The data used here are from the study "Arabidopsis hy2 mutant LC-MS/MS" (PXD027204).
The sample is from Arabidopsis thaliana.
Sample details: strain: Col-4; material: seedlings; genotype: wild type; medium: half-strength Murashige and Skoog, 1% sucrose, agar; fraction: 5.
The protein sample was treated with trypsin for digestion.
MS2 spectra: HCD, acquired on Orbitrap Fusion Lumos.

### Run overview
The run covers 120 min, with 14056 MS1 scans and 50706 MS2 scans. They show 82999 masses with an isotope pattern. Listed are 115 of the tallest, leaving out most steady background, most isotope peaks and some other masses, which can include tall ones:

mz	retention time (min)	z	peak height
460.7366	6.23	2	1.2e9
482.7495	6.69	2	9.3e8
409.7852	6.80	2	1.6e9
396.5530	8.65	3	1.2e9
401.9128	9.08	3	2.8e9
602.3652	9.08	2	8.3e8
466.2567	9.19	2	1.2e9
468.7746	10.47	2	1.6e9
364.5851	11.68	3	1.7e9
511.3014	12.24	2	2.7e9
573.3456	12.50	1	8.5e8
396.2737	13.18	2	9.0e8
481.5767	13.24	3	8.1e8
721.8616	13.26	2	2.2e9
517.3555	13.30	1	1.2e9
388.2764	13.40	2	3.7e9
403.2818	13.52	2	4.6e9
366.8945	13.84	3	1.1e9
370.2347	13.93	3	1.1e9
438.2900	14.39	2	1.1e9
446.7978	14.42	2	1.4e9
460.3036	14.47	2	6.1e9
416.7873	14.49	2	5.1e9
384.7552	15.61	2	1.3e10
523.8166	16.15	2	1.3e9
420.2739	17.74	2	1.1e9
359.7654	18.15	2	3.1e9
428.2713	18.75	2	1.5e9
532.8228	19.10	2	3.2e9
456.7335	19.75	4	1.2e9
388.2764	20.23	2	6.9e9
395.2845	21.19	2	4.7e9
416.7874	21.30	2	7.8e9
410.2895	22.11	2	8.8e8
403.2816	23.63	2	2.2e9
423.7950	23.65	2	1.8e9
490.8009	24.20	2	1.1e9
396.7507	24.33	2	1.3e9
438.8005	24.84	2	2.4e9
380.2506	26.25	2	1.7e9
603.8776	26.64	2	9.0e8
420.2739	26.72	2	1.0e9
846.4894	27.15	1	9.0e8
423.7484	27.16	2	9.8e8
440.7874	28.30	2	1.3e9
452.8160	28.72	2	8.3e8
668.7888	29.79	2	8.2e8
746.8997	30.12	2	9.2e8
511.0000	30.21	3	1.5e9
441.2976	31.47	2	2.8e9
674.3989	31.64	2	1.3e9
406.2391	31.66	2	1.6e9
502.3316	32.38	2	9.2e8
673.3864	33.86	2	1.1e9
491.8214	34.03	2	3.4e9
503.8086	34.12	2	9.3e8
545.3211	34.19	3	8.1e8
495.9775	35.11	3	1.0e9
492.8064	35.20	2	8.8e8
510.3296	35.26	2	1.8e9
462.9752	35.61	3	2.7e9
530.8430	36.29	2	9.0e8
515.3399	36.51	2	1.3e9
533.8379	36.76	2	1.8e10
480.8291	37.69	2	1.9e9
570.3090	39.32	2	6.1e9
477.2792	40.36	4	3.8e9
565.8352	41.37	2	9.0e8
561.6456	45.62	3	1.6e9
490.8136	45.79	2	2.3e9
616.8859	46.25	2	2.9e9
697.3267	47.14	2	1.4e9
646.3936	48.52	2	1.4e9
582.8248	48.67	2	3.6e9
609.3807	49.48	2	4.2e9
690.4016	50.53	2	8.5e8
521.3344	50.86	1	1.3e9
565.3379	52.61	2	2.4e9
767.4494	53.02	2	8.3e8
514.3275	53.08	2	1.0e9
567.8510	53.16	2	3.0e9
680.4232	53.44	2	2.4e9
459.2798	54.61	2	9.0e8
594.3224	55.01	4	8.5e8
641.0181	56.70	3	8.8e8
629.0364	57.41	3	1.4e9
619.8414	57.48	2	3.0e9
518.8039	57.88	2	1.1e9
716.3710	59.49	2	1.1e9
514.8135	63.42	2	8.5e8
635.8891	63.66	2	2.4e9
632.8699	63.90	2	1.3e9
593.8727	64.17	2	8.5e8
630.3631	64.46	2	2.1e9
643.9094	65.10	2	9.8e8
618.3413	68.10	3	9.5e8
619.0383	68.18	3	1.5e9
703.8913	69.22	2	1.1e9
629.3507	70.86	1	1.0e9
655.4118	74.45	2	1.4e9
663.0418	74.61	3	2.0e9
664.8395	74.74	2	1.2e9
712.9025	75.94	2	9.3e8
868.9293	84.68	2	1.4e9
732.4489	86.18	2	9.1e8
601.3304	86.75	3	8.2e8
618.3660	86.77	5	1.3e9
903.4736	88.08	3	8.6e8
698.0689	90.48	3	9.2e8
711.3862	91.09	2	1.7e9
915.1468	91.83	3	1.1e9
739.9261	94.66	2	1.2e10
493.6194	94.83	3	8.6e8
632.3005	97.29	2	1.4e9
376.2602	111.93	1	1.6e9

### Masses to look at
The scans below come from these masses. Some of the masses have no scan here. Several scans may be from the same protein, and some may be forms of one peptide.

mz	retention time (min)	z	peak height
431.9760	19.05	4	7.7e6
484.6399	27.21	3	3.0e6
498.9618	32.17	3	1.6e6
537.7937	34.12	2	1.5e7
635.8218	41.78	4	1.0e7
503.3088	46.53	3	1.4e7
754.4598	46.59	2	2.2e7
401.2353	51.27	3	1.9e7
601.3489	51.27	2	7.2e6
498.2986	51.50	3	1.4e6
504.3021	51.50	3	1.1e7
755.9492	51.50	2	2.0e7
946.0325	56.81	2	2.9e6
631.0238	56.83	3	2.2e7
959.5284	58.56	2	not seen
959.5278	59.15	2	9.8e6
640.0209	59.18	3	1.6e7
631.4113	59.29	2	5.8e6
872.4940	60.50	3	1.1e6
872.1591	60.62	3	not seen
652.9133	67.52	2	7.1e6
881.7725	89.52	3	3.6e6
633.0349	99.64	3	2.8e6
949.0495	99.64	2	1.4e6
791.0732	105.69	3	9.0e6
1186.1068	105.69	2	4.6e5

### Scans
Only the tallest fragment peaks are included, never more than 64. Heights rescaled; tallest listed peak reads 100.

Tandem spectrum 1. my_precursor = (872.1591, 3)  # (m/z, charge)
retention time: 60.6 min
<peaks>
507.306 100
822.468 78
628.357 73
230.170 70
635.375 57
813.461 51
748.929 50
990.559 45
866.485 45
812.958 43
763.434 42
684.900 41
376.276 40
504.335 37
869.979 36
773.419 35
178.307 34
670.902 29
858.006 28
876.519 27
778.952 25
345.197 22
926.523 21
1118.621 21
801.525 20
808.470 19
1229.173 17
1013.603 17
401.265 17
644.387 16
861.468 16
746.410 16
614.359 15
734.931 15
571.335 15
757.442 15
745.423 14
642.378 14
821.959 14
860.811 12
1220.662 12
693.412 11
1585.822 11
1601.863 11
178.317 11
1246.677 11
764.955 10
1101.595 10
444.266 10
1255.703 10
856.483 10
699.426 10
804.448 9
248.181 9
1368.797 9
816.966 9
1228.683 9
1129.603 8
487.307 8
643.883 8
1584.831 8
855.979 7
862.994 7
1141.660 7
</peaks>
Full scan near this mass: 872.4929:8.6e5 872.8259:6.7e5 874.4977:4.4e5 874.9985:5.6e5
Assigned peaks: 507.306 = b5++ | 628.357 = b7++ | 230.170 = intact tag | 635.375 = y3 | 813.461 = b10++ 13C | 748.929 = b9++ | 990.559 = y6 | 866.485 = precursor-NH3+++ | 812.958 = b10++ | 763.434 = y4 | 684.900 = b8++ | 376.276 = y1 | 504.335 = y2 | 869.979 = b11++ | 876.519 = y5 | 345.197 = b1 | 926.523 = b12++ | 1118.621 = y7 | 801.525 = b3 | 1013.603 = b5 | 401.265 = b3++ | 861.468 = b11-NH3++ | 746.410 = y4-NH3 | 571.335 = b6++ | 745.423 = y4-H2O | 1585.822 = y11-NH3 13C | 1601.863 = y11 | 1246.677 = y8 | 1101.595 = y7-NH3 | 444.266 = b2 | 1255.703 = b7 | 804.448 = b10-NH3++ | 1368.797 = b8 | 487.307 = y2-NH3 | 1584.831 = y11-NH3 | 1141.660 = b6
Shortlist:
* [+229.1629]-DVK[+229.1629]PDQNLQQNLQMQK[+229.1629] | 0.99

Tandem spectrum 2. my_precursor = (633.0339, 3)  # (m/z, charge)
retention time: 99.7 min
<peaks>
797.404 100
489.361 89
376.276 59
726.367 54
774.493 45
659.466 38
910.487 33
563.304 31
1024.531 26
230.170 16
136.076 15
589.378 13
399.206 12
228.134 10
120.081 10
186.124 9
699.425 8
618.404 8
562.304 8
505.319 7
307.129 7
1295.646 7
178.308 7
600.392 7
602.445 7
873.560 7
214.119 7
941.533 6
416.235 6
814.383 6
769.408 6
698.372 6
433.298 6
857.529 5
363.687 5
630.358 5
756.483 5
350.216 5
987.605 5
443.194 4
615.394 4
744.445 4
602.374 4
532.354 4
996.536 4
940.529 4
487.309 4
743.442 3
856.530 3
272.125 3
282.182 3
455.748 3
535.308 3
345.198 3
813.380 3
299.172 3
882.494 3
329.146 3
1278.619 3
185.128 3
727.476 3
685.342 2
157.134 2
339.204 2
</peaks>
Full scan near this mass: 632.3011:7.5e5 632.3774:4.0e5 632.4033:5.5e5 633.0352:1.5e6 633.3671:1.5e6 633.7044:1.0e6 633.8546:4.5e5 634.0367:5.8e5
Assigned peaks: 797.404 = b5 | 489.361 = y2 | 376.276 = y1 | 726.367 = b4 | 774.493 = y5 | 659.466 = y4 | 910.487 = b6 | 563.304 = b3 | 1024.531 = b7 | 230.170 = intact tag | 136.076 = immonium Y | 228.134 = int(LN) | 120.081 = immonium F | 186.124 = int(NV-CO) | 1295.646 = b10 | 602.445 = y3 | 873.560 = y6 | 214.119 = int(NV) | 416.235 = b2 | 769.408 = a5 | 698.372 = a4 | 987.605 = y7 | 996.536 = a7 | 856.530 = y6-NH3 | 272.125 = int(VN[+0.9840]G) | 535.308 = a3 | 345.198 = b1 | 299.172 = int(ALN) | 882.494 = a6 | 329.146 = int(NVN[+0.9840]) | 1278.619 = b10-NH3 | 185.128 = int(AL) | 157.134 = int(AL-CO)
Shortlist:
* [+229.1629]-DAFYALNVN[+0.9840]GILK[+229.1629] | 0.99

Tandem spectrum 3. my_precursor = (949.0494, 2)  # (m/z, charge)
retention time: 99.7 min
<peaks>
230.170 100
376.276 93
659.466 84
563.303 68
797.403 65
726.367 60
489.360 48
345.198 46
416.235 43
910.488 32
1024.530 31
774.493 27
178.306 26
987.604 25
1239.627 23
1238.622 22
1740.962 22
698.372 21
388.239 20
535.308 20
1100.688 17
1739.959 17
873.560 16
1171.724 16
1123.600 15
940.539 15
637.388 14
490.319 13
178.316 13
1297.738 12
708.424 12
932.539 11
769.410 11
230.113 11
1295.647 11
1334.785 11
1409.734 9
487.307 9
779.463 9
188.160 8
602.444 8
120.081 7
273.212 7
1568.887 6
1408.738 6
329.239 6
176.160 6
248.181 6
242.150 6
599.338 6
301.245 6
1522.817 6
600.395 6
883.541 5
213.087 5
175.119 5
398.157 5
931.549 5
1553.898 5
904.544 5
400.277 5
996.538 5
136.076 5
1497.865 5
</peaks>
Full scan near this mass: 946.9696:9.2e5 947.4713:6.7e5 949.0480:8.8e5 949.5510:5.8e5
Same neutral mass as scan 2, at another charge and at about the same time. The peaks in common include scan 2's b10, y1, y2, y3, y4, y5, y6 and y7.
Assigned peaks: 230.170 = intact tag | 376.276 = y1 | 659.466 = y4 | 563.303 = b3 | 797.403 = b5 | 726.367 = b4 | 489.360 = y2 | 345.198 = b1 | 416.235 = b2 | 910.488 = b6 | 1024.530 = b7 | 774.493 = y5 | 987.604 = y7 | 1239.627 = b9 13C | 1238.622 = b9 | 698.372 = a4 | 388.239 = a2 | 535.308 = a3 | 1100.688 = y8 | 873.560 = y6 | 1171.724 = y9 | 1123.600 = b8 | 940.539 = precursor-NH3++ | 769.410 = a5 | 1295.647 = b10 | 1334.785 = y10 | 1409.734 = b11 13C | 602.444 = y3 | 120.081 = immonium F | 1408.738 = b11 | 996.538 = a7 | 136.076 = immonium Y
Shortlist:
* [+229.1629]-DAFYALNVN[+0.9840]GILK[+229.1629] | 0.99

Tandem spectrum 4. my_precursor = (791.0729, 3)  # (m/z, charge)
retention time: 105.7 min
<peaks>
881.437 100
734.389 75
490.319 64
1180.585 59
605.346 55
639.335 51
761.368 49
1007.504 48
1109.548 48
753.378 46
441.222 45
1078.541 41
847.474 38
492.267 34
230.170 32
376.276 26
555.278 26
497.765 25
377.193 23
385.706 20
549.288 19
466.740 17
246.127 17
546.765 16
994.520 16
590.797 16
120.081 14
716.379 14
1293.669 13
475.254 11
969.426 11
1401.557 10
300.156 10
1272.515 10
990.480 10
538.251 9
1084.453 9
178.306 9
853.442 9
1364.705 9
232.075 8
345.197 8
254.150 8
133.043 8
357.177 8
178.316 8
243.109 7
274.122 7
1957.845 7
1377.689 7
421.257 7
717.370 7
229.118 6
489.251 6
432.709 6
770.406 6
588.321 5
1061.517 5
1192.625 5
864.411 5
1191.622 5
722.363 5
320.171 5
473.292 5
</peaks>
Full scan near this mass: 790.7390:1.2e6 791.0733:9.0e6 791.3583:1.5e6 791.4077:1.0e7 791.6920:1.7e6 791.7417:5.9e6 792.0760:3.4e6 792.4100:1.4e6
Assigned peaks: 881.437 = b5 | 734.389 = y4 | 490.319 = y2 | 1180.585 = b8 | 605.346 = y3 | 639.335 = b3 | 1007.504 = y6 | 1109.548 = b7 | 753.378 = b4 | 1078.541 = y7 | 847.474 = y5 | 492.267 = b2 | 230.170 = intact tag | 376.276 = y1 | 246.127 = int(C[+57.0215]L-CO) | 994.520 = b6 | 120.081 = immonium F | 716.379 = y4-H2O | 1293.669 = b9 | 300.156 = int(IDA) | 990.480 = y6-NH3 | 853.442 = a5 | 1364.705 = b10 | 232.075 = int(AC[+57.0215]) | 345.197 = b1 | 133.043 = immonium C(cam) | 357.177 = int(QID) | 243.109 = int(NQ) | 274.122 = int(C[+57.0215]L) | 1377.689 = y10 | 229.118 = int(ID) | 588.321 = y3-NH3 | 1061.517 = y7-NH3 | 1192.625 = y8 13C | 864.411 = b5-NH3 | 1191.622 = y8 | 473.292 = y2-NH3
Shortlist:
* [+229.1629]-DFFNQIDALAC[+57.0215]LEDNK[+229.1629] | 0.99
Probably co-isolated: [+229.1629]-DGFPDPIEGMDSC[+57.0215]WDVFR, 3+, precursor 791.36. Ions: 421.257 = y3 | 549.288 = b3 | 722.363 = y5 | 761.368 = b5 | 969.426 = y7 | 1084.453 = y8 | 1272.515 = y10 | 1401.557 = y11

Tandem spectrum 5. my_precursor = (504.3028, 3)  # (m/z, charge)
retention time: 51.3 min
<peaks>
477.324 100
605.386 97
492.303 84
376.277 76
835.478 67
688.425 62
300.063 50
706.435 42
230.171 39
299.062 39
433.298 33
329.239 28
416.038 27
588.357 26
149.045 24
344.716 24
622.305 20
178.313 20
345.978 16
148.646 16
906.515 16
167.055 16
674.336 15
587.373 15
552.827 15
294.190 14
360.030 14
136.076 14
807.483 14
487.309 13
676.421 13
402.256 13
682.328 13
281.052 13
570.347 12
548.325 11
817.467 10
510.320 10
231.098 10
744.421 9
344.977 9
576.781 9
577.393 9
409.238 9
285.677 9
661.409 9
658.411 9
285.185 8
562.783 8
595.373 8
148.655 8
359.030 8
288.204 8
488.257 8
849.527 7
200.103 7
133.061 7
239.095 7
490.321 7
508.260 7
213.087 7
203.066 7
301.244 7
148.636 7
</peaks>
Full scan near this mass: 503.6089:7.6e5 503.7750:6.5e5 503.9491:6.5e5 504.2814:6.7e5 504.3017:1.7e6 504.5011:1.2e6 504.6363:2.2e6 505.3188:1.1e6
Assigned peaks: 477.324 = y2 | 605.386 = b3 | 492.303 = b2 | 376.277 = y1 | 835.478 = b5 | 688.425 = b4-H2O | 706.435 = b4 | 230.171 = intact tag | 329.239 = b1 | 588.357 = y3-NH3 | 906.515 = b6 | 587.373 = b3-H2O | 294.190 = y3-H2O++ | 136.076 = immonium Y | 807.483 = a5 | 676.421 = y4 | 817.467 = b5-H2O | 231.098 = int(TE) | 577.393 = a3 | 658.411 = y4-H2O | 200.103 = int(AQ) | 213.087 = int(TE-H2O) | 301.244 = a1
Shortlist:
* [+229.1629]-VYITEAQTK[+229.1629] | 0.99

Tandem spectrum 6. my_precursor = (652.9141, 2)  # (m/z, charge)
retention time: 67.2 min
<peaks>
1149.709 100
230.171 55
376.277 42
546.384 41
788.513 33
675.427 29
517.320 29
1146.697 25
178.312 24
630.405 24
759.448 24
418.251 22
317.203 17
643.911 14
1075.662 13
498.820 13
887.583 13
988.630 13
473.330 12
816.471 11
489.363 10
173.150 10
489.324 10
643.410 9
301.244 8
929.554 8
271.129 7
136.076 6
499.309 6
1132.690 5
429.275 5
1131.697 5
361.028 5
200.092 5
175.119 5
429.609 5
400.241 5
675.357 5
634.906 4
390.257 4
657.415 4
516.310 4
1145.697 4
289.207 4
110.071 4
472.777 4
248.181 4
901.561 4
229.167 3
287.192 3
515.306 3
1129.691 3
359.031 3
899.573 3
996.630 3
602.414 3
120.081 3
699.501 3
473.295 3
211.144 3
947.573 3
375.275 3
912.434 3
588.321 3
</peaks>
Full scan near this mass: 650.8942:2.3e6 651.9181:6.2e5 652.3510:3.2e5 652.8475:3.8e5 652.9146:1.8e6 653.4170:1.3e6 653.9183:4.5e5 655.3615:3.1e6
Assigned peaks: 230.171 = intact tag | 376.277 = y1 | 546.384 = y3 | 788.513 = y5 | 675.427 = y4 | 517.320 = b3 | 630.405 = b4 | 759.448 = b5 | 418.251 = b2 | 317.203 = b1 | 643.911 = precursor-H2O++ | 887.583 = y6 | 988.630 = y7 | 816.471 = b6 | 489.363 = y2 | 489.324 = a3 | 929.554 = b7 | 499.309 = b3-H2O | 400.241 = b2-H2O | 390.257 = a2 | 657.415 = y4-H2O | 289.207 = a1 | 901.561 = a7 | 602.414 = a4
Shortlist:
* [+229.1629]-STVLEGLK[+229.1629] | 0.99

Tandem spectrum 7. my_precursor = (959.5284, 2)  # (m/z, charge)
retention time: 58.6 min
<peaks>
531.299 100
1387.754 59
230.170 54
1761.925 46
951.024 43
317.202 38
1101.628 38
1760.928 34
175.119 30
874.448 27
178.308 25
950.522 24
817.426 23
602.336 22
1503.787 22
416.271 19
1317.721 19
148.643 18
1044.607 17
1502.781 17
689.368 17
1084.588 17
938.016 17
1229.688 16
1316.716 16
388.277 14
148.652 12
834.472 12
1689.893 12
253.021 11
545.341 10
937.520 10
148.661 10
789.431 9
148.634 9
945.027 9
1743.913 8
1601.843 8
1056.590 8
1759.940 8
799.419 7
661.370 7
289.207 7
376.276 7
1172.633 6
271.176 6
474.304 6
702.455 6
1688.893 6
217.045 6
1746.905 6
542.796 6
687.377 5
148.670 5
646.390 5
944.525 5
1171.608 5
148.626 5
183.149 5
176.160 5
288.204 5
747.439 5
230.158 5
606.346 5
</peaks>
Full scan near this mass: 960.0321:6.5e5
Assigned peaks: 531.299 = b3 | 1387.754 = y14 | 230.170 = intact tag | 951.024 = precursor-H2O++ 13C | 317.202 = b1 | 1101.628 = y11 | 175.119 = y1 | 874.448 = b7 | 950.522 = precursor-H2O++ | 817.426 = b6 | 602.336 = b4 | 1503.787 = y15 13C | 416.271 = b2 | 1317.721 = y13 13C | 1044.607 = y10 | 1502.781 = y15 | 689.368 = b5 | 1084.588 = b9 | 1229.688 = y12 | 1316.716 = y13 | 388.277 = a2 | 834.472 = y8 | 545.341 = y5 | 789.431 = a6 | 1601.843 = y16 | 1056.590 = a9 | 799.419 = b6-H2O | 661.370 = a5 | 289.207 = a1 | 271.176 = y2-NH3 | 474.304 = y4 | 646.390 = y6 | 1171.608 = b10 | 288.204 = y2 | 747.439 = y7 | 606.346 = y12-H2O++
Shortlist:
* [+229.1629]-SVDASQGPISTTASVIR | 0.99

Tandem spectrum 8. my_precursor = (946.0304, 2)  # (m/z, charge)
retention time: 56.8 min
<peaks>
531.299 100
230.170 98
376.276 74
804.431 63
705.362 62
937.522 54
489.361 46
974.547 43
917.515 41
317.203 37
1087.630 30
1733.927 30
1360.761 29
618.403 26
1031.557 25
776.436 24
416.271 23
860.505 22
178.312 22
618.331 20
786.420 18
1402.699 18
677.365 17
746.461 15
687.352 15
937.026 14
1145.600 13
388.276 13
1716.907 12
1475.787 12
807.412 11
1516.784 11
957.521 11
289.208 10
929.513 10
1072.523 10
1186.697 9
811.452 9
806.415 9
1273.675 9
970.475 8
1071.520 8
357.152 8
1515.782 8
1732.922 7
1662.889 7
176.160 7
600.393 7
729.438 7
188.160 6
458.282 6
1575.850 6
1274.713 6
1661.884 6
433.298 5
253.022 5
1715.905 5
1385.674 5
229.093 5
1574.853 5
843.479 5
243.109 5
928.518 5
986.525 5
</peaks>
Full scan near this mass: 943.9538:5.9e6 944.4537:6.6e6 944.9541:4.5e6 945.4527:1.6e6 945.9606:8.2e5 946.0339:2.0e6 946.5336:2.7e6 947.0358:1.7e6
Assigned peaks: 531.299 = b3 | 230.170 = intact tag | 376.276 = y1 | 804.431 = b6 | 705.362 = b5 | 937.522 = precursor-NH3++ | 489.361 = y2 | 974.547 = y6 | 917.515 = b7 | 317.203 = b1 | 1087.630 = y7 | 1360.761 = y10 | 618.403 = y3 | 1031.557 = b8 | 776.436 = a6 | 416.271 = b2 | 860.505 = y5 | 618.331 = b4 | 786.420 = b6-H2O | 1402.699 = b11 | 677.365 = a5 | 746.461 = y4 | 687.352 = b5-H2O | 937.026 = precursor-H2O++ | 1145.600 = b9 | 388.276 = a2 | 1475.787 = y11 | 1516.784 = b12 13C | 957.521 = y6-NH3 | 289.208 = a1 | 1186.697 = y8 | 357.152 = int(NNQ) | 1515.782 = b12 | 600.393 = y3-H2O | 729.438 = y4-NH3 | 1575.850 = y12 13C | 1385.674 = b11-NH3 | 229.093 = int(NN) | 1574.853 = y12 | 843.479 = y5-NH3 | 243.109 = int(NQ)
Shortlist:
* [+229.1629]-SVDSSVINNQELK[+229.1629] | 0.99

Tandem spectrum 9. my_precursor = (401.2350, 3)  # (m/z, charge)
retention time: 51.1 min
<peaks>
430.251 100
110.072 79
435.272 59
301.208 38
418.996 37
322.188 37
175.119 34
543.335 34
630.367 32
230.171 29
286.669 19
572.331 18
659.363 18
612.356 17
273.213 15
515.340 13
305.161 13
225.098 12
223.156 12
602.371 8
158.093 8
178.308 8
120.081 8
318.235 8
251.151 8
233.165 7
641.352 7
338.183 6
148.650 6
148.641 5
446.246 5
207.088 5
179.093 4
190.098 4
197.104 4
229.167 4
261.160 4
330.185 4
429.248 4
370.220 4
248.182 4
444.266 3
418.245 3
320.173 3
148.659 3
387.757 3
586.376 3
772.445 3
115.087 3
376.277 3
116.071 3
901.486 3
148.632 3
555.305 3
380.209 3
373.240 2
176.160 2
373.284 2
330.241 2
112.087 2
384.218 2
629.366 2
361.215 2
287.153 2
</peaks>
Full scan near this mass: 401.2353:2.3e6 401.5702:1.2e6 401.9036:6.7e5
Assigned peaks: 430.251 = b2 | 110.072 = immonium H | 435.272 = y3 | 301.208 = b1 | 322.188 = y2 | 175.119 = y1 | 543.335 = b3 | 630.367 = b4 | 230.171 = intact tag | 286.669 = y4++ | 572.331 = y4 | 659.363 = y5 | 612.356 = b4-H2O | 273.213 = a1 | 515.340 = a3 | 305.161 = y2-NH3 | 225.098 = int(SH) | 223.156 = int(HI-CO) | 602.371 = a4 | 158.093 = y1-NH3 | 120.081 = immonium F | 251.151 = int(HI) | 233.165 = int(IF-CO) | 641.352 = y5-H2O | 338.183 = int(ISH) | 207.088 = int(SH-H2O) | 197.104 = int(SH-CO) | 261.160 = int(IF) | 330.185 = y5++ | 418.245 = y3-NH3 | 320.173 = int(ISH-H2O) | 772.445 = y6 | 901.486 = y7 | 555.305 = y4-NH3 | 112.087 = immonium R-NH3 | 384.218 = b5++
Shortlist:
* [+229.1629]-AEISHIFR | 0.99

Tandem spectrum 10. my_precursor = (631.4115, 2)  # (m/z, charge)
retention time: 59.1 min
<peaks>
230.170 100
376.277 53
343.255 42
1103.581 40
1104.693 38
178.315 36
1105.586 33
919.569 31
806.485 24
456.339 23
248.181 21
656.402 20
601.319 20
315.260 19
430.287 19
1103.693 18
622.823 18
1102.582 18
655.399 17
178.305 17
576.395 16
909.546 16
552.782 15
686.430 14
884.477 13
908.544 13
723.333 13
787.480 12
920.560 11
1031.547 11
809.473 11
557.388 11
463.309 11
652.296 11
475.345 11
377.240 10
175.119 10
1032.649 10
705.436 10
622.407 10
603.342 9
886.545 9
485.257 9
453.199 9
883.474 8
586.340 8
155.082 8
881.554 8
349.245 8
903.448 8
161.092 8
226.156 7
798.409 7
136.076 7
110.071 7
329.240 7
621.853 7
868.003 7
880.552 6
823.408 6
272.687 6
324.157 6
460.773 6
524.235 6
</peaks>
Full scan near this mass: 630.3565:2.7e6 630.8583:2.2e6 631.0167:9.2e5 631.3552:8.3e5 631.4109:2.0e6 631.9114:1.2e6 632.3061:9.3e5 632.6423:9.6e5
Assigned peaks: 230.170 = intact tag | 376.277 = y1 | 343.255 = b1 | 919.569 = y6 | 806.485 = y5 | 456.339 = b2 | 315.260 = a1 | 576.395 = y3 | 686.430 = b4 | 787.480 = b5 | 557.388 = b3 | 475.345 = y2 | 705.436 = y4 | 622.407 = precursor-H2O++ | 886.545 = b6
Shortlist:
* [+229.1629]-LLTETVK[+229.1629] | 0.99

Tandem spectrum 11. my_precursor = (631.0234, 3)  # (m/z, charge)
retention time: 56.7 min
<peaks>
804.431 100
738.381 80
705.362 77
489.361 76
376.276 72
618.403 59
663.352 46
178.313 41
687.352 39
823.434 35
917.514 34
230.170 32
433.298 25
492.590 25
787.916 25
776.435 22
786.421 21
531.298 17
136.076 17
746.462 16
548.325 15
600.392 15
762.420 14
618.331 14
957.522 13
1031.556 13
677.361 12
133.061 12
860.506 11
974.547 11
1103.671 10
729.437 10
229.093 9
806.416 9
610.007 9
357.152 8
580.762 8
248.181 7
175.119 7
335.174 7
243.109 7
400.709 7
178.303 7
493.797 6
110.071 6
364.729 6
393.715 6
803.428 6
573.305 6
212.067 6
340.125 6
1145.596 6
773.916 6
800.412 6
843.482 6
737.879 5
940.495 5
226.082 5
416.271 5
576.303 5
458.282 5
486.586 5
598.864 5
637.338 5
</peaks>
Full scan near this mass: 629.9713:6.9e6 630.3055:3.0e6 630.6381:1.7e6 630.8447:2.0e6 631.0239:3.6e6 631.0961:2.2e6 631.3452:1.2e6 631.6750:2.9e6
Same neutral mass as scan 8, at another charge and at about the same time. Recurring here: that scan's b8, b9, y1, y2, y3, y4, y5 and y6.
Assigned peaks: 804.431 = b6 | 705.362 = b5 | 489.361 = y2 | 376.276 = y1 | 618.403 = y3 | 687.352 = b5-H2O | 917.514 = b7 | 230.170 = intact tag | 776.435 = a6 | 786.421 = b6-H2O | 531.298 = b3 | 746.462 = y4 | 600.392 = y3-H2O | 618.331 = b4 | 957.522 = y6-NH3 | 1031.556 = b8 | 860.506 = y5 | 974.547 = y6 | 729.437 = y4-NH3 | 229.093 = int(NN) | 357.152 = int(NNQ) | 243.109 = int(NQ) | 364.729 = y4-H2O++ | 1145.596 = b9 | 843.482 = y5-NH3 | 416.271 = b2
Shortlist:
* [+229.1629]-SVDSSVINNQELK[+229.1629] | 0.99

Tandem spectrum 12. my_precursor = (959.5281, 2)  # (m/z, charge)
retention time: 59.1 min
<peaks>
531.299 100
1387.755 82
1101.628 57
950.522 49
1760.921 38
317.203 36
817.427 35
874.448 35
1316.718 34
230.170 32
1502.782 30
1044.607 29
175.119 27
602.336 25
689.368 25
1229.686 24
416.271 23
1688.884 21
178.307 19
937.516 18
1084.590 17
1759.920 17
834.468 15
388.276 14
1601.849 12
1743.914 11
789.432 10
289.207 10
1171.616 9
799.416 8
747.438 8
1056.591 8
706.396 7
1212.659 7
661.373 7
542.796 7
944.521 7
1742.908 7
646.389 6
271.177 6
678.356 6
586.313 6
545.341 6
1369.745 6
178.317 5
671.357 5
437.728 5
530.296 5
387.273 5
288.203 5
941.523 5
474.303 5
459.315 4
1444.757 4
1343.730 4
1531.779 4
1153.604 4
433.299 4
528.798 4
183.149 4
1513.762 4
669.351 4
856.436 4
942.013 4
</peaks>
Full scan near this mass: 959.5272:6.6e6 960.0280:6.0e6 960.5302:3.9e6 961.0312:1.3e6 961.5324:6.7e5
The same precursor as scan 7. Recurring here: scan 7's y8, y10, y11, y12, y13, y14, y15 and y16.
Assigned peaks: 531.299 = b3 | 1387.755 = y14 | 1101.628 = y11 | 950.522 = precursor-H2O++ | 317.203 = b1 | 817.427 = b6 | 874.448 = b7 | 1316.718 = y13 | 230.170 = intact tag | 1502.782 = y15 | 1044.607 = y10 | 175.119 = y1 | 602.336 = b4 | 689.368 = b5 | 1229.686 = y12 | 416.271 = b2 | 1084.590 = b9 | 834.468 = y8 | 388.276 = a2 | 1601.849 = y16 | 789.432 = a6 | 289.207 = a1 | 1171.616 = b10 | 799.416 = b6-H2O | 747.438 = y7 | 1056.591 = a9 | 1212.659 = y12-NH3 | 661.373 = a5 | 646.389 = y6 | 271.177 = y2-NH3 | 545.341 = y5 | 1369.745 = y14-H2O | 671.357 = b5-H2O | 387.273 = y3 | 288.203 = y2 | 474.303 = y4 | 1444.757 = b13 | 1531.779 = b14 | 1153.604 = b10-H2O | 1513.762 = b14-H2O | 856.436 = b7-H2O
Shortlist:
* [+229.1629]-SVDASQGPISTTASVIR | 0.99

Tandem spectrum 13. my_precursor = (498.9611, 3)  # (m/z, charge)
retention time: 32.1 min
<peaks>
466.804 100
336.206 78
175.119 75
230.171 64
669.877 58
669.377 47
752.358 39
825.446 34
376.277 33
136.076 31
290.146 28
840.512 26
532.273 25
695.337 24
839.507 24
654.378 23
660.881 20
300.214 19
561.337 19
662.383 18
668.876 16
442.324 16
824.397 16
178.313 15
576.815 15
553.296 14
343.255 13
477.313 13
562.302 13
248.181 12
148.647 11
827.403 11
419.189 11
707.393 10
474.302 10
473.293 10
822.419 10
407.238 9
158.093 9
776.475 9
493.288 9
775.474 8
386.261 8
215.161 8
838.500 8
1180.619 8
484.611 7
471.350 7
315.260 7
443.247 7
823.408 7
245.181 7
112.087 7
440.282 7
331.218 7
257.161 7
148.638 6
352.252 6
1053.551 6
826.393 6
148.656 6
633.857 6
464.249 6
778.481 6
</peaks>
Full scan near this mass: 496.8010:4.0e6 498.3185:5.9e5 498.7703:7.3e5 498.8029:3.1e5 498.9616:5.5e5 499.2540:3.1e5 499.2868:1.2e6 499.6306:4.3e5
Assigned peaks: 175.119 = y1 | 230.171 = intact tag | 136.076 = immonium Y | 290.146 = y2 | 660.881 = b8++ | 442.324 = b2 | 576.815 = y8++ | 343.255 = b1 | 158.093 = y1-NH3 | 493.288 = precursor-NH3+++ | 315.260 = a1 | 112.087 = immonium R-NH3 | 1053.551 = y7
Shortlist:
* [+229.1629]-IVYGGEK[+229.1629]DR | 0.95

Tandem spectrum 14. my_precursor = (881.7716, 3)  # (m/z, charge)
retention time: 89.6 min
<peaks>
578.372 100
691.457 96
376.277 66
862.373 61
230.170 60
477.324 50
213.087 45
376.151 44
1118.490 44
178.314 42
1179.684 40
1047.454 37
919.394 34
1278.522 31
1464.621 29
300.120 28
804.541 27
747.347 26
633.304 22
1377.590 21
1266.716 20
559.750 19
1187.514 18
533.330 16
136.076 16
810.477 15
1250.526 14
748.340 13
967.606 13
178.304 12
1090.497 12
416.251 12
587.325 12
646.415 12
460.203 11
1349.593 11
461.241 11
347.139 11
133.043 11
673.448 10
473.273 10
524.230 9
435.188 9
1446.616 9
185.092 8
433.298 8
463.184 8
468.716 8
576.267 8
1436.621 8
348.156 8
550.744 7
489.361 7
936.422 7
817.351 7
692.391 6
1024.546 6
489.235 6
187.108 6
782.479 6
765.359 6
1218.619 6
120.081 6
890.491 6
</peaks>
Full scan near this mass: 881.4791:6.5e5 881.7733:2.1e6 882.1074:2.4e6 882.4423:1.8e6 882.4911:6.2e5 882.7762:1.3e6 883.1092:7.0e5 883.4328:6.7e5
Assigned peaks: 578.372 = y3 | 691.457 = y4 | 376.277 = y1 | 862.373 = b5 | 230.170 = intact tag | 477.324 = y2 | 213.087 = int(PD) | 376.151 = int(PDY) | 1118.490 = b8 | 1179.684 = y8 | 1047.454 = b7 | 919.394 = b6 | 1278.522 = b9 | 1464.621 = b11 | 300.120 = int(SPD) | 804.541 = y5 | 747.347 = b4 | 633.304 = b3 | 1377.590 = b10 | 1266.716 = y9 | 136.076 = immonium Y | 1250.526 = a9 | 967.606 = y6 | 1090.497 = a8 | 416.251 = b1 | 1349.593 = a10 | 347.139 = int(C[+57.0215]VS) | 133.043 = immonium C(cam) | 673.448 = y4-H2O | 473.273 = b2 | 1446.616 = b11-H2O | 185.092 = int(SP) | 463.184 = int(SPDY) | 1436.621 = a11 | 489.235 = int(PDYI) | 187.108 = int(VS)
Shortlist:
* [+229.1629]-WGC[+57.0215]NN[+0.9840]GQAC[+57.0215]VSPDYILTTK[+229.1629] | 0.95

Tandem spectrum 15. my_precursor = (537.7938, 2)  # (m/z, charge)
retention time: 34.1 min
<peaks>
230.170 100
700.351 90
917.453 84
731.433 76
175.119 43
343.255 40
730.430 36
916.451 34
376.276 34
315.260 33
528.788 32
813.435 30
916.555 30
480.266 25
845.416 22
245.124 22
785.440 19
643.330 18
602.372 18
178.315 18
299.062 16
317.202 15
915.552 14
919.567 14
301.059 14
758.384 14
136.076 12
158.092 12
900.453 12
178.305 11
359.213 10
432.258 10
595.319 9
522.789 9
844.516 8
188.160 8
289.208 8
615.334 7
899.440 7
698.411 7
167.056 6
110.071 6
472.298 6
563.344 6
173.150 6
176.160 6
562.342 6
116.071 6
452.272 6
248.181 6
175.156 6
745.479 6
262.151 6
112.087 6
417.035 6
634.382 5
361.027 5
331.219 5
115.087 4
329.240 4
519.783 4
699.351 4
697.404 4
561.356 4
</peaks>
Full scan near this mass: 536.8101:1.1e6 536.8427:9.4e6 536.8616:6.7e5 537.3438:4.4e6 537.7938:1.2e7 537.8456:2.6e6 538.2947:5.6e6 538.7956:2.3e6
Assigned peaks: 230.170 = intact tag | 700.351 = b4 | 175.119 = y1 | 528.788 = precursor-H2O++ | 813.435 = b5 | 480.266 = b2 | 245.124 = y2-NH3 | 785.440 = a5 | 643.330 = b3 | 317.202 = b1 | 758.384 = y6 | 136.076 = immonium Y | 158.092 = y1-NH3 | 432.258 = y4 | 595.319 = y5 | 289.208 = a1 | 615.334 = a3 | 452.272 = a2 | 262.151 = y2 | 112.087 = immonium R-NH3
Shortlist:
* [+229.1629]-SYYGISR | 0.99

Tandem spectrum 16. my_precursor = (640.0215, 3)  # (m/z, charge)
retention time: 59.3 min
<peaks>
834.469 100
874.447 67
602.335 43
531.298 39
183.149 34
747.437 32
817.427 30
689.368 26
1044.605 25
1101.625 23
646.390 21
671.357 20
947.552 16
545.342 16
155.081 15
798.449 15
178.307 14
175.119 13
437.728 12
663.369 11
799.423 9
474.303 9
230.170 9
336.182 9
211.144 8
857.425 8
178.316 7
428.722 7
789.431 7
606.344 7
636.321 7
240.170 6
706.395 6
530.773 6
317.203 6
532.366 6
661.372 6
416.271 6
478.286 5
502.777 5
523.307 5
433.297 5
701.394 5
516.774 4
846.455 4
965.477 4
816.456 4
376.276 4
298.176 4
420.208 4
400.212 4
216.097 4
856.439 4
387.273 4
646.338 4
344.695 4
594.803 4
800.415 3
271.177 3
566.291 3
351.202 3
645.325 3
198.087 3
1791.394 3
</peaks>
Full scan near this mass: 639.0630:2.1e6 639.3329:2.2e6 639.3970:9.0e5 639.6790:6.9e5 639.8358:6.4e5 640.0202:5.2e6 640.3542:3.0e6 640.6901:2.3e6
Same neutral mass as scan 7, at another charge. The peaks in common include that scan's y1, y4, y5, y6, y7, y8, y10 and y11.
Assigned peaks: 834.469 = y8 | 874.447 = b7 | 602.335 = b4 | 531.298 = b3 | 183.149 = int(PI-CO) | 747.437 = y7 | 817.427 = b6 | 689.368 = b5 | 1044.605 = y10 | 1101.625 = y11 | 646.390 = y6 | 671.357 = b5-H2O | 947.552 = y9 | 545.342 = y5 | 155.081 = int(GP) | 175.119 = y1 | 799.423 = b6-H2O | 474.303 = y4 | 230.170 = intact tag | 211.144 = int(PI) | 857.425 = b7-NH3 | 789.431 = a6 | 606.344 = y12-H2O++ | 317.203 = b1 | 661.372 = a5 | 416.271 = b2 | 846.455 = a7 | 816.456 = y8-H2O | 298.176 = int(PIS) | 216.097 = int(SQ) | 856.439 = b7-H2O | 387.273 = y3 | 271.177 = y2-NH3 | 198.087 = int(SQ-H2O)
Shortlist:
* [+229.1629]-SVDASQGPISTTASVIR | 0.99

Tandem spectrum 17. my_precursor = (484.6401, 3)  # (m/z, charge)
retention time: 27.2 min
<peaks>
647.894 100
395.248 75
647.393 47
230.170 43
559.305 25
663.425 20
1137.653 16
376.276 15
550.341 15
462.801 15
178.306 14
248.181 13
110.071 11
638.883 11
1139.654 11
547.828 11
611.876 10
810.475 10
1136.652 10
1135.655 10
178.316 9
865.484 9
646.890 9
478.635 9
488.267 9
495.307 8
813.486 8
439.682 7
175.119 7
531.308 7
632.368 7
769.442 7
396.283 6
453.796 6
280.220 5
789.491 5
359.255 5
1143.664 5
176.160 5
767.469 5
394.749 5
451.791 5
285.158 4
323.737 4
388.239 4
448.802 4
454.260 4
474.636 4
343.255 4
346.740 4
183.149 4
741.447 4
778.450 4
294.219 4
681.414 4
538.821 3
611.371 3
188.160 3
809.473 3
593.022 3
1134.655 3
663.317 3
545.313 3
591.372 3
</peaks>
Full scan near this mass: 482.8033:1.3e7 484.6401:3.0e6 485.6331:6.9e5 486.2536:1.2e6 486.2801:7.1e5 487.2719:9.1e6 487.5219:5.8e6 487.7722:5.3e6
Assigned peaks: 395.248 = b3++ | 230.170 = intact tag | 663.425 = y4 | 376.276 = y1 | 550.341 = y3 | 865.484 = y6 | 478.635 = precursor-H2O+++ | 495.307 = b5++ | 789.491 = b3 | 451.791 = b4++ | 778.450 = y5 | 294.219 = b1++ | 538.821 = b6++
Shortlist:
* [+229.1629]-K[+229.1629]SDLSSK[+229.1629] | 0.99

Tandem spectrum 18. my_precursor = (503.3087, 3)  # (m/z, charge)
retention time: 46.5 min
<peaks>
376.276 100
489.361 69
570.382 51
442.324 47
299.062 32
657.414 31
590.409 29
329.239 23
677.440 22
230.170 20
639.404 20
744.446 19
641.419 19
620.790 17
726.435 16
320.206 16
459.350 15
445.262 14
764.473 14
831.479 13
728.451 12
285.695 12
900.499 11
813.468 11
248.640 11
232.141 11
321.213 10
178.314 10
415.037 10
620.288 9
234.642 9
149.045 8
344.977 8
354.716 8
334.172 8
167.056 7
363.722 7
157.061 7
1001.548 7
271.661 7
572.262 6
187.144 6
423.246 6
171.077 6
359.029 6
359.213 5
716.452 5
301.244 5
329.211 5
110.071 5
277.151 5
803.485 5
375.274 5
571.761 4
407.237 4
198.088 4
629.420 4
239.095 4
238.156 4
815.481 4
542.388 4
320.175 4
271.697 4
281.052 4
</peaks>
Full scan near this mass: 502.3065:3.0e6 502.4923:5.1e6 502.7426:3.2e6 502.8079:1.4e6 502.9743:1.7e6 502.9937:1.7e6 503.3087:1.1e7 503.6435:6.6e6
Assigned peaks: 376.276 = y1 | 489.361 = y2 | 570.382 = b3 | 442.324 = b2 | 657.414 = b4 | 590.409 = y3 | 329.239 = b1 | 677.440 = y4 | 230.170 = intact tag | 639.404 = b4-H2O | 744.446 = b5 | 726.435 = b5-H2O | 764.473 = y5 | 831.479 = b6 | 900.499 = b7-H2O | 813.468 = b6-H2O | 1001.548 = b8-H2O | 716.452 = a5 | 301.244 = a1 | 803.485 = a6 | 629.420 = a4 | 542.388 = a3
Shortlist:
* [+229.1629]-VLQSSSSTLK[+229.1629] | 0.99

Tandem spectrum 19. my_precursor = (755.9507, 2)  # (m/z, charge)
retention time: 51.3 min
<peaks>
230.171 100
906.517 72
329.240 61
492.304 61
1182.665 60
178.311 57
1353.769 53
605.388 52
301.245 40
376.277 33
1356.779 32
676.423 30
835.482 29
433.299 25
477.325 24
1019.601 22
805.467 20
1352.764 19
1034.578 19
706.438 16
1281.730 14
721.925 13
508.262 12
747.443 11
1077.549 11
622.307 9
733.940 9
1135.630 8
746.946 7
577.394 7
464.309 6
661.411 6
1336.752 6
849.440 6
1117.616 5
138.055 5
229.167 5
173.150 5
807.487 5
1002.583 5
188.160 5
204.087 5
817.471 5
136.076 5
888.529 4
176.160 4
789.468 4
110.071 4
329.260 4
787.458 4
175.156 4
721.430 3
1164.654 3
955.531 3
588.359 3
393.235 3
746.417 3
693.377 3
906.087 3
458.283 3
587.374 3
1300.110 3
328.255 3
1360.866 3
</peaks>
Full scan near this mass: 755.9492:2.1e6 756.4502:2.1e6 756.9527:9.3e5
The same neutral mass as scan 5, at another charge and at about the same time. Shared peaks include scan 5's b2, b3, b4, b5, b6, y1, y2 and y4.
Assigned peaks: 230.171 = intact tag | 906.517 = b6 | 329.240 = b1 | 492.304 = b2 | 1182.665 = y8 | 605.388 = b3 | 301.245 = a1 | 376.277 = y1 | 676.423 = y4 | 835.482 = b5 | 477.325 = y2 | 1019.601 = y7 | 805.467 = y5 | 1034.578 = b7 | 706.438 = b4 | 747.443 = precursor-NH3++ | 1135.630 = b8 | 746.946 = precursor-H2O++ | 577.394 = a3 | 464.309 = a2 | 1117.616 = b8-H2O | 807.487 = a5 | 817.471 = b5-H2O | 136.076 = immonium Y | 787.458 = y5-H2O | 1164.654 = y8-H2O | 588.359 = y3-NH3 | 587.374 = b3-H2O
Shortlist:
* [+229.1629]-VYITEAQTK[+229.1629] | 0.99

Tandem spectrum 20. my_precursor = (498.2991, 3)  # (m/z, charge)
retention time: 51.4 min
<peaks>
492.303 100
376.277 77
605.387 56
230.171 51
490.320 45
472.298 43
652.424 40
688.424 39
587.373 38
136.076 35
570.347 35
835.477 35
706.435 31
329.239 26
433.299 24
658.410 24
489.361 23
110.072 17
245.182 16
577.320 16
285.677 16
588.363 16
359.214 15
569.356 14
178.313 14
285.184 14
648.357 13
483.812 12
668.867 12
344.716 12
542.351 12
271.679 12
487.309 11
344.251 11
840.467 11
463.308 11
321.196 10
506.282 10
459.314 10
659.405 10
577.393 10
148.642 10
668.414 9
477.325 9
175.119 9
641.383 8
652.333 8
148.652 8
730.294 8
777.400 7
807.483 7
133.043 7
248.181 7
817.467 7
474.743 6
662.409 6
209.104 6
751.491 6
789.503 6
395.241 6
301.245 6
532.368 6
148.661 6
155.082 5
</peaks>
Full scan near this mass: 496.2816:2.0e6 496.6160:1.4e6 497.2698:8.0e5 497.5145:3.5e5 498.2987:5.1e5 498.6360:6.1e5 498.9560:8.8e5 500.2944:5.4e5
Against scan 5, the neutral mass is about 18.01 Da lighter. The peaks in common include that scan's b1, b2, b3, b4, b5 and y1. Moved by the same mass: that scan's y2 to 459.314, y4 to 658.410.
Assigned peaks: 492.303 = b2 | 376.277 = y1 | 605.387 = b3 | 230.171 = intact tag | 688.424 = b4-H2O | 587.373 = y3 | 136.076 = immonium Y | 570.347 = y3-NH3 | 835.477 = b5 | 706.435 = b4 | 329.239 = b1 | 658.410 = y4 | 285.677 = y3-NH3++ | 285.184 = y3-H2O++ | 321.196 = y4-NH3++ | 459.314 = y2 | 577.393 = a3 | 641.383 = y4-NH3 | 807.483 = a5 | 817.467 = b5-H2O | 301.245 = a1
Shortlist:
* [+229.1629]-VYITEAQT[-18.0106]K[+229.1629] | 0.80

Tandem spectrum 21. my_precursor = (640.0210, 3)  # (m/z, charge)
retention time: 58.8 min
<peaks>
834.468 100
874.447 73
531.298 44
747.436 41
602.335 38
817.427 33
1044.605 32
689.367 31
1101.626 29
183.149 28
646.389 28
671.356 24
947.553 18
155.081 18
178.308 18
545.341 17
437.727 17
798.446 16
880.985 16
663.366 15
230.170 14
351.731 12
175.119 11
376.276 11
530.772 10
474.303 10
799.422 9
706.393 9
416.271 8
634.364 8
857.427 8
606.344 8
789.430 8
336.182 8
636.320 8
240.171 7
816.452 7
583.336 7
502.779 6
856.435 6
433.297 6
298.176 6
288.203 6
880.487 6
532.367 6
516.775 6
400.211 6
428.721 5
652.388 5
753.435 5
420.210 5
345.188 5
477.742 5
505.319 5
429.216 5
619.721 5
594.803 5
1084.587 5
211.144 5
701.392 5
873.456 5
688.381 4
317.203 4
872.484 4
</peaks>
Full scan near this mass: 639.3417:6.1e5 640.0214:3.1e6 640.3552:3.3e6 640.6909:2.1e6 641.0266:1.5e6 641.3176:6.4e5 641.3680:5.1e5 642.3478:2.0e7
The same neutral mass as scan 12, in a different charge state and at about the same time. Shared peaks include scan 12's y2, y4, y5, y6, y7, y8, y10 and y11.
Assigned peaks: 834.468 = y8 | 874.447 = b7 | 531.298 = b3 | 747.436 = y7 | 602.335 = b4 | 817.427 = b6 | 1044.605 = y10 | 689.367 = b5 | 1101.626 = y11 | 183.149 = int(PI-CO) | 646.389 = y6 | 671.356 = b5-H2O | 947.553 = y9 | 155.081 = int(GP) | 545.341 = y5 | 230.170 = intact tag | 175.119 = y1 | 474.303 = y4 | 799.422 = b6-H2O | 416.271 = b2 | 857.427 = b7-NH3 | 606.344 = y12-H2O++ | 789.430 = a6 | 816.452 = y8-H2O | 856.435 = b7-H2O | 298.176 = int(PIS) | 288.203 = y2 | 1084.587 = b9 | 211.144 = int(PI) | 317.203 = b1
Shortlist:
* [+229.1629]-SVDASQGPISTTASVIR | 0.99

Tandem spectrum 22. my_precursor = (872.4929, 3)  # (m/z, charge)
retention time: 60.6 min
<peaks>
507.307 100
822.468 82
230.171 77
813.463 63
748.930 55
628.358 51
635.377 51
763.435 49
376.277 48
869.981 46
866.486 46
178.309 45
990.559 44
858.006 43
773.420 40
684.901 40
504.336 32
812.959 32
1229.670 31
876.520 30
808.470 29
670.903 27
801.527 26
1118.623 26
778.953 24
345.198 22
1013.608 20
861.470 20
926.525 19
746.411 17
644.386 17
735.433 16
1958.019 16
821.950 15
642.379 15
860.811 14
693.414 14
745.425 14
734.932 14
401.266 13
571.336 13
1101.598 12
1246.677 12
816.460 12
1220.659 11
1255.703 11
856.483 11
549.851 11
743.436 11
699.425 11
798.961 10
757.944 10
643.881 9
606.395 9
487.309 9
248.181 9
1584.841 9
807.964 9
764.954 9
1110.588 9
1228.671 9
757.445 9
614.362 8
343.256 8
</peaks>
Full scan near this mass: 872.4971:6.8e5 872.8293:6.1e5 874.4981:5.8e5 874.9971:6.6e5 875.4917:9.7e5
Assigned peaks: 507.307 = b5++ | 230.171 = intact tag | 813.463 = b10++ 13C | 748.930 = b9++ | 628.358 = b7++ | 635.377 = y3 | 763.435 = y4 | 376.277 = y1 | 869.981 = b11++ | 866.486 = precursor-NH3+++ | 990.559 = y6 | 684.901 = b8++ | 504.336 = y2 | 812.959 = b10++ | 876.520 = y5 | 801.527 = b3 | 1118.623 = y7 | 345.198 = b1 | 1013.608 = b5 | 861.470 = b11-NH3++ | 926.525 = b12++ | 746.411 = y4-NH3 | 745.425 = y4-H2O | 401.266 = b3++ | 571.336 = b6++ | 1101.598 = y7-NH3 | 1246.677 = y8 | 1255.703 = b7 | 487.309 = y2-NH3 | 1584.841 = y11-NH3
Shortlist:
* [+229.1629]-DVK[+229.1629]PDQNLQQNLQMQK[+229.1629] as its M+1 isotope | 0.99

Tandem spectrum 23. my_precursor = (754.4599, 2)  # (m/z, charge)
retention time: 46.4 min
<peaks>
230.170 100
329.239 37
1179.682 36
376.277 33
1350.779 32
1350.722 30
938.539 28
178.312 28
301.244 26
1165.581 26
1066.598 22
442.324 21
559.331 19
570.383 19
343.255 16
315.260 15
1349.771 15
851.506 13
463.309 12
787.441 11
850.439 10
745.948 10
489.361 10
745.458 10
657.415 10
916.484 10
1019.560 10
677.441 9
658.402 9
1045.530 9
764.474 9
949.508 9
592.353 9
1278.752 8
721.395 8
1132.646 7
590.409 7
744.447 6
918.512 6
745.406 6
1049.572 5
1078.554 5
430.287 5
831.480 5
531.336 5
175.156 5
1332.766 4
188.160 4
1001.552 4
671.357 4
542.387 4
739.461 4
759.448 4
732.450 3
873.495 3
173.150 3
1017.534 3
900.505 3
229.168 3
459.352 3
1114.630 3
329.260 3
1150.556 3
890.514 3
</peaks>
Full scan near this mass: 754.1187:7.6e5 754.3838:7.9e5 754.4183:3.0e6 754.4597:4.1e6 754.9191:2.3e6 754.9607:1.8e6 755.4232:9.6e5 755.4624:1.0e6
Same neutral mass as scan 18, at another charge and at about the same time. The peaks in common include scan 18's b4, b5, b6, y1, y2, y3, y4 and y5.
Assigned peaks: 230.170 = intact tag | 329.239 = b1 | 1179.682 = y9 | 376.277 = y1 | 938.539 = y7 | 301.244 = a1 | 1066.598 = y8 | 442.324 = b2 | 570.383 = b3 | 851.506 = y6 | 745.948 = precursor-NH3++ | 489.361 = y2 | 745.458 = precursor-H2O++ | 657.415 = b4 | 1019.560 = b8 | 677.441 = y4 | 764.474 = y5 | 1132.646 = b9 | 590.409 = y3 | 744.447 = b5 | 918.512 = b7 | 1049.572 = y8-NH3 | 831.480 = b6 | 1001.552 = b8-H2O | 542.387 = a3 | 900.505 = b7-H2O | 1114.630 = b9-H2O | 890.514 = a7
Shortlist:
* [+229.1629]-VLQSSSSTLK[+229.1629] | 0.99
Probably co-isolated: [+229.1629]-ISEVEEESK[+229.1629], 2+, precursor 754.42. Ions: 430.287 = b2 | 463.309 = y2 | 559.331 = b3 | 592.353 = y3 | 658.402 = b4 | 721.395 = y4 | 787.441 = b5 | 850.439 = y5 | 916.484 = b6 | 949.508 = y6 | 1045.530 = b7 | 1078.554 = y7 | 1165.581 = y8

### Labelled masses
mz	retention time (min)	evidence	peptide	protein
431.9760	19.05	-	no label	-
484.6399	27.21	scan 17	[+229.1629]-K[+229.1629]SDLSSK[+229.1629]	RPN2
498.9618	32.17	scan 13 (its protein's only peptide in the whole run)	[+229.1629]-IVYGGEK[+229.1629]DR	ALDH3H1 (rests on one peptide)
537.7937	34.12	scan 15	[+229.1629]-SYYGISR	MCA23.20
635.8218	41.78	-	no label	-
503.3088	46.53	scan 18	[+229.1629]-VLQSSSSTLK[+229.1629]	RPN2
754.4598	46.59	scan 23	[+229.1629]-VLQSSSSTLK[+229.1629]	RPN2
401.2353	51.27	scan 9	[+229.1629]-AEISHIFR	RPN2
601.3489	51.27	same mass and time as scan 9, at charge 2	[+229.1629]-AEISHIFR	RPN2
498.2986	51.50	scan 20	[+229.1629]-VYITEAQT[-18.0106]K[+229.1629] (uncertain)	RPN2, if the peptide is right
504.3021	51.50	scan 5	[+229.1629]-VYITEAQTK[+229.1629]	RPN2
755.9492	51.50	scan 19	[+229.1629]-VYITEAQTK[+229.1629]	RPN2
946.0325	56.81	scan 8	[+229.1629]-SVDSSVINNQELK[+229.1629]	RPN2
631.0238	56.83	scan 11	[+229.1629]-SVDSSVINNQELK[+229.1629]	RPN2
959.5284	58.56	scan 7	[+229.1629]-SVDASQGPISTTASVIR	RPN2
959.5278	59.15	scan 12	[+229.1629]-SVDASQGPISTTASVIR	RPN2
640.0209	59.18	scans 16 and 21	[+229.1629]-SVDASQGPISTTASVIR	RPN2
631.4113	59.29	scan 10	[+229.1629]-LLTETVK[+229.1629]	MCA23.20
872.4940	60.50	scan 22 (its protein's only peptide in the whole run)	[+229.1629]-DVK[+229.1629]PDQNLQQNLQMQK[+229.1629] as its M+1 isotope	Succinate dehydrogenase assembly factor 4, mitochondrial (Q9FJX4) (rests on one peptide)
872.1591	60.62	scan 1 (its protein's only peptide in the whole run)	[+229.1629]-DVK[+229.1629]PDQNLQQNLQMQK[+229.1629]	Succinate dehydrogenase assembly factor 4, mitochondrial (Q9FJX4) (rests on one peptide)
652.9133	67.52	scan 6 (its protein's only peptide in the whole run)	[+229.1629]-STVLEGLK[+229.1629]	GDH1 (rests on one peptide)
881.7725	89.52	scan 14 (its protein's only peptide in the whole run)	[+229.1629]-WGC[+57.0215]NN[+0.9840]GQAC[+57.0215]VSPDYILTTK[+229.1629]	ALDH3H1 (rests on one peptide)
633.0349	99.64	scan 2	[+229.1629]-DAFYALNVN[+0.9840]GILK[+229.1629]	RPN2
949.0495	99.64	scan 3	[+229.1629]-DAFYALNVN[+0.9840]GILK[+229.1629]	RPN2
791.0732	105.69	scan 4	[+229.1629]-DFFNQIDALAC[+57.0215]LEDNK[+229.1629]	RPN2
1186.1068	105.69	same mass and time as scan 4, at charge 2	[+229.1629]-DFFNQIDALAC[+57.0215]LEDNK[+229.1629]	RPN2

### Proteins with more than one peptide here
- Scans 2, 3, 4, 5, 7, 8, 9, 11, 12, 16, 17, 18, 19, 21 and 23: 8 peptides of Dolichyl-diphosphooligosaccharide--protein glycosyltransferase subunit 2 (RPN2, Q93Z16). These scans cover residues 68-74, 82-104, 238-254, 292-307, 356-368, 406-414 and 577-584 of its 691 residues. Scan 20 may belong here too.
- Scans 10 and 15: 2 peptides of AT5g47860/MCA23_20 (MCA23.20, Q9FIJ5). These scans cover residues 71-77 and 300-306 of its 431 residues.
- Scans 13 and 14: 2 peptides of Aldehyde dehydrogenase family 3 member H1 (ALDH3H1, Q70DU8). These scans cover residues 245-263 and 316-324 of its 484 residues.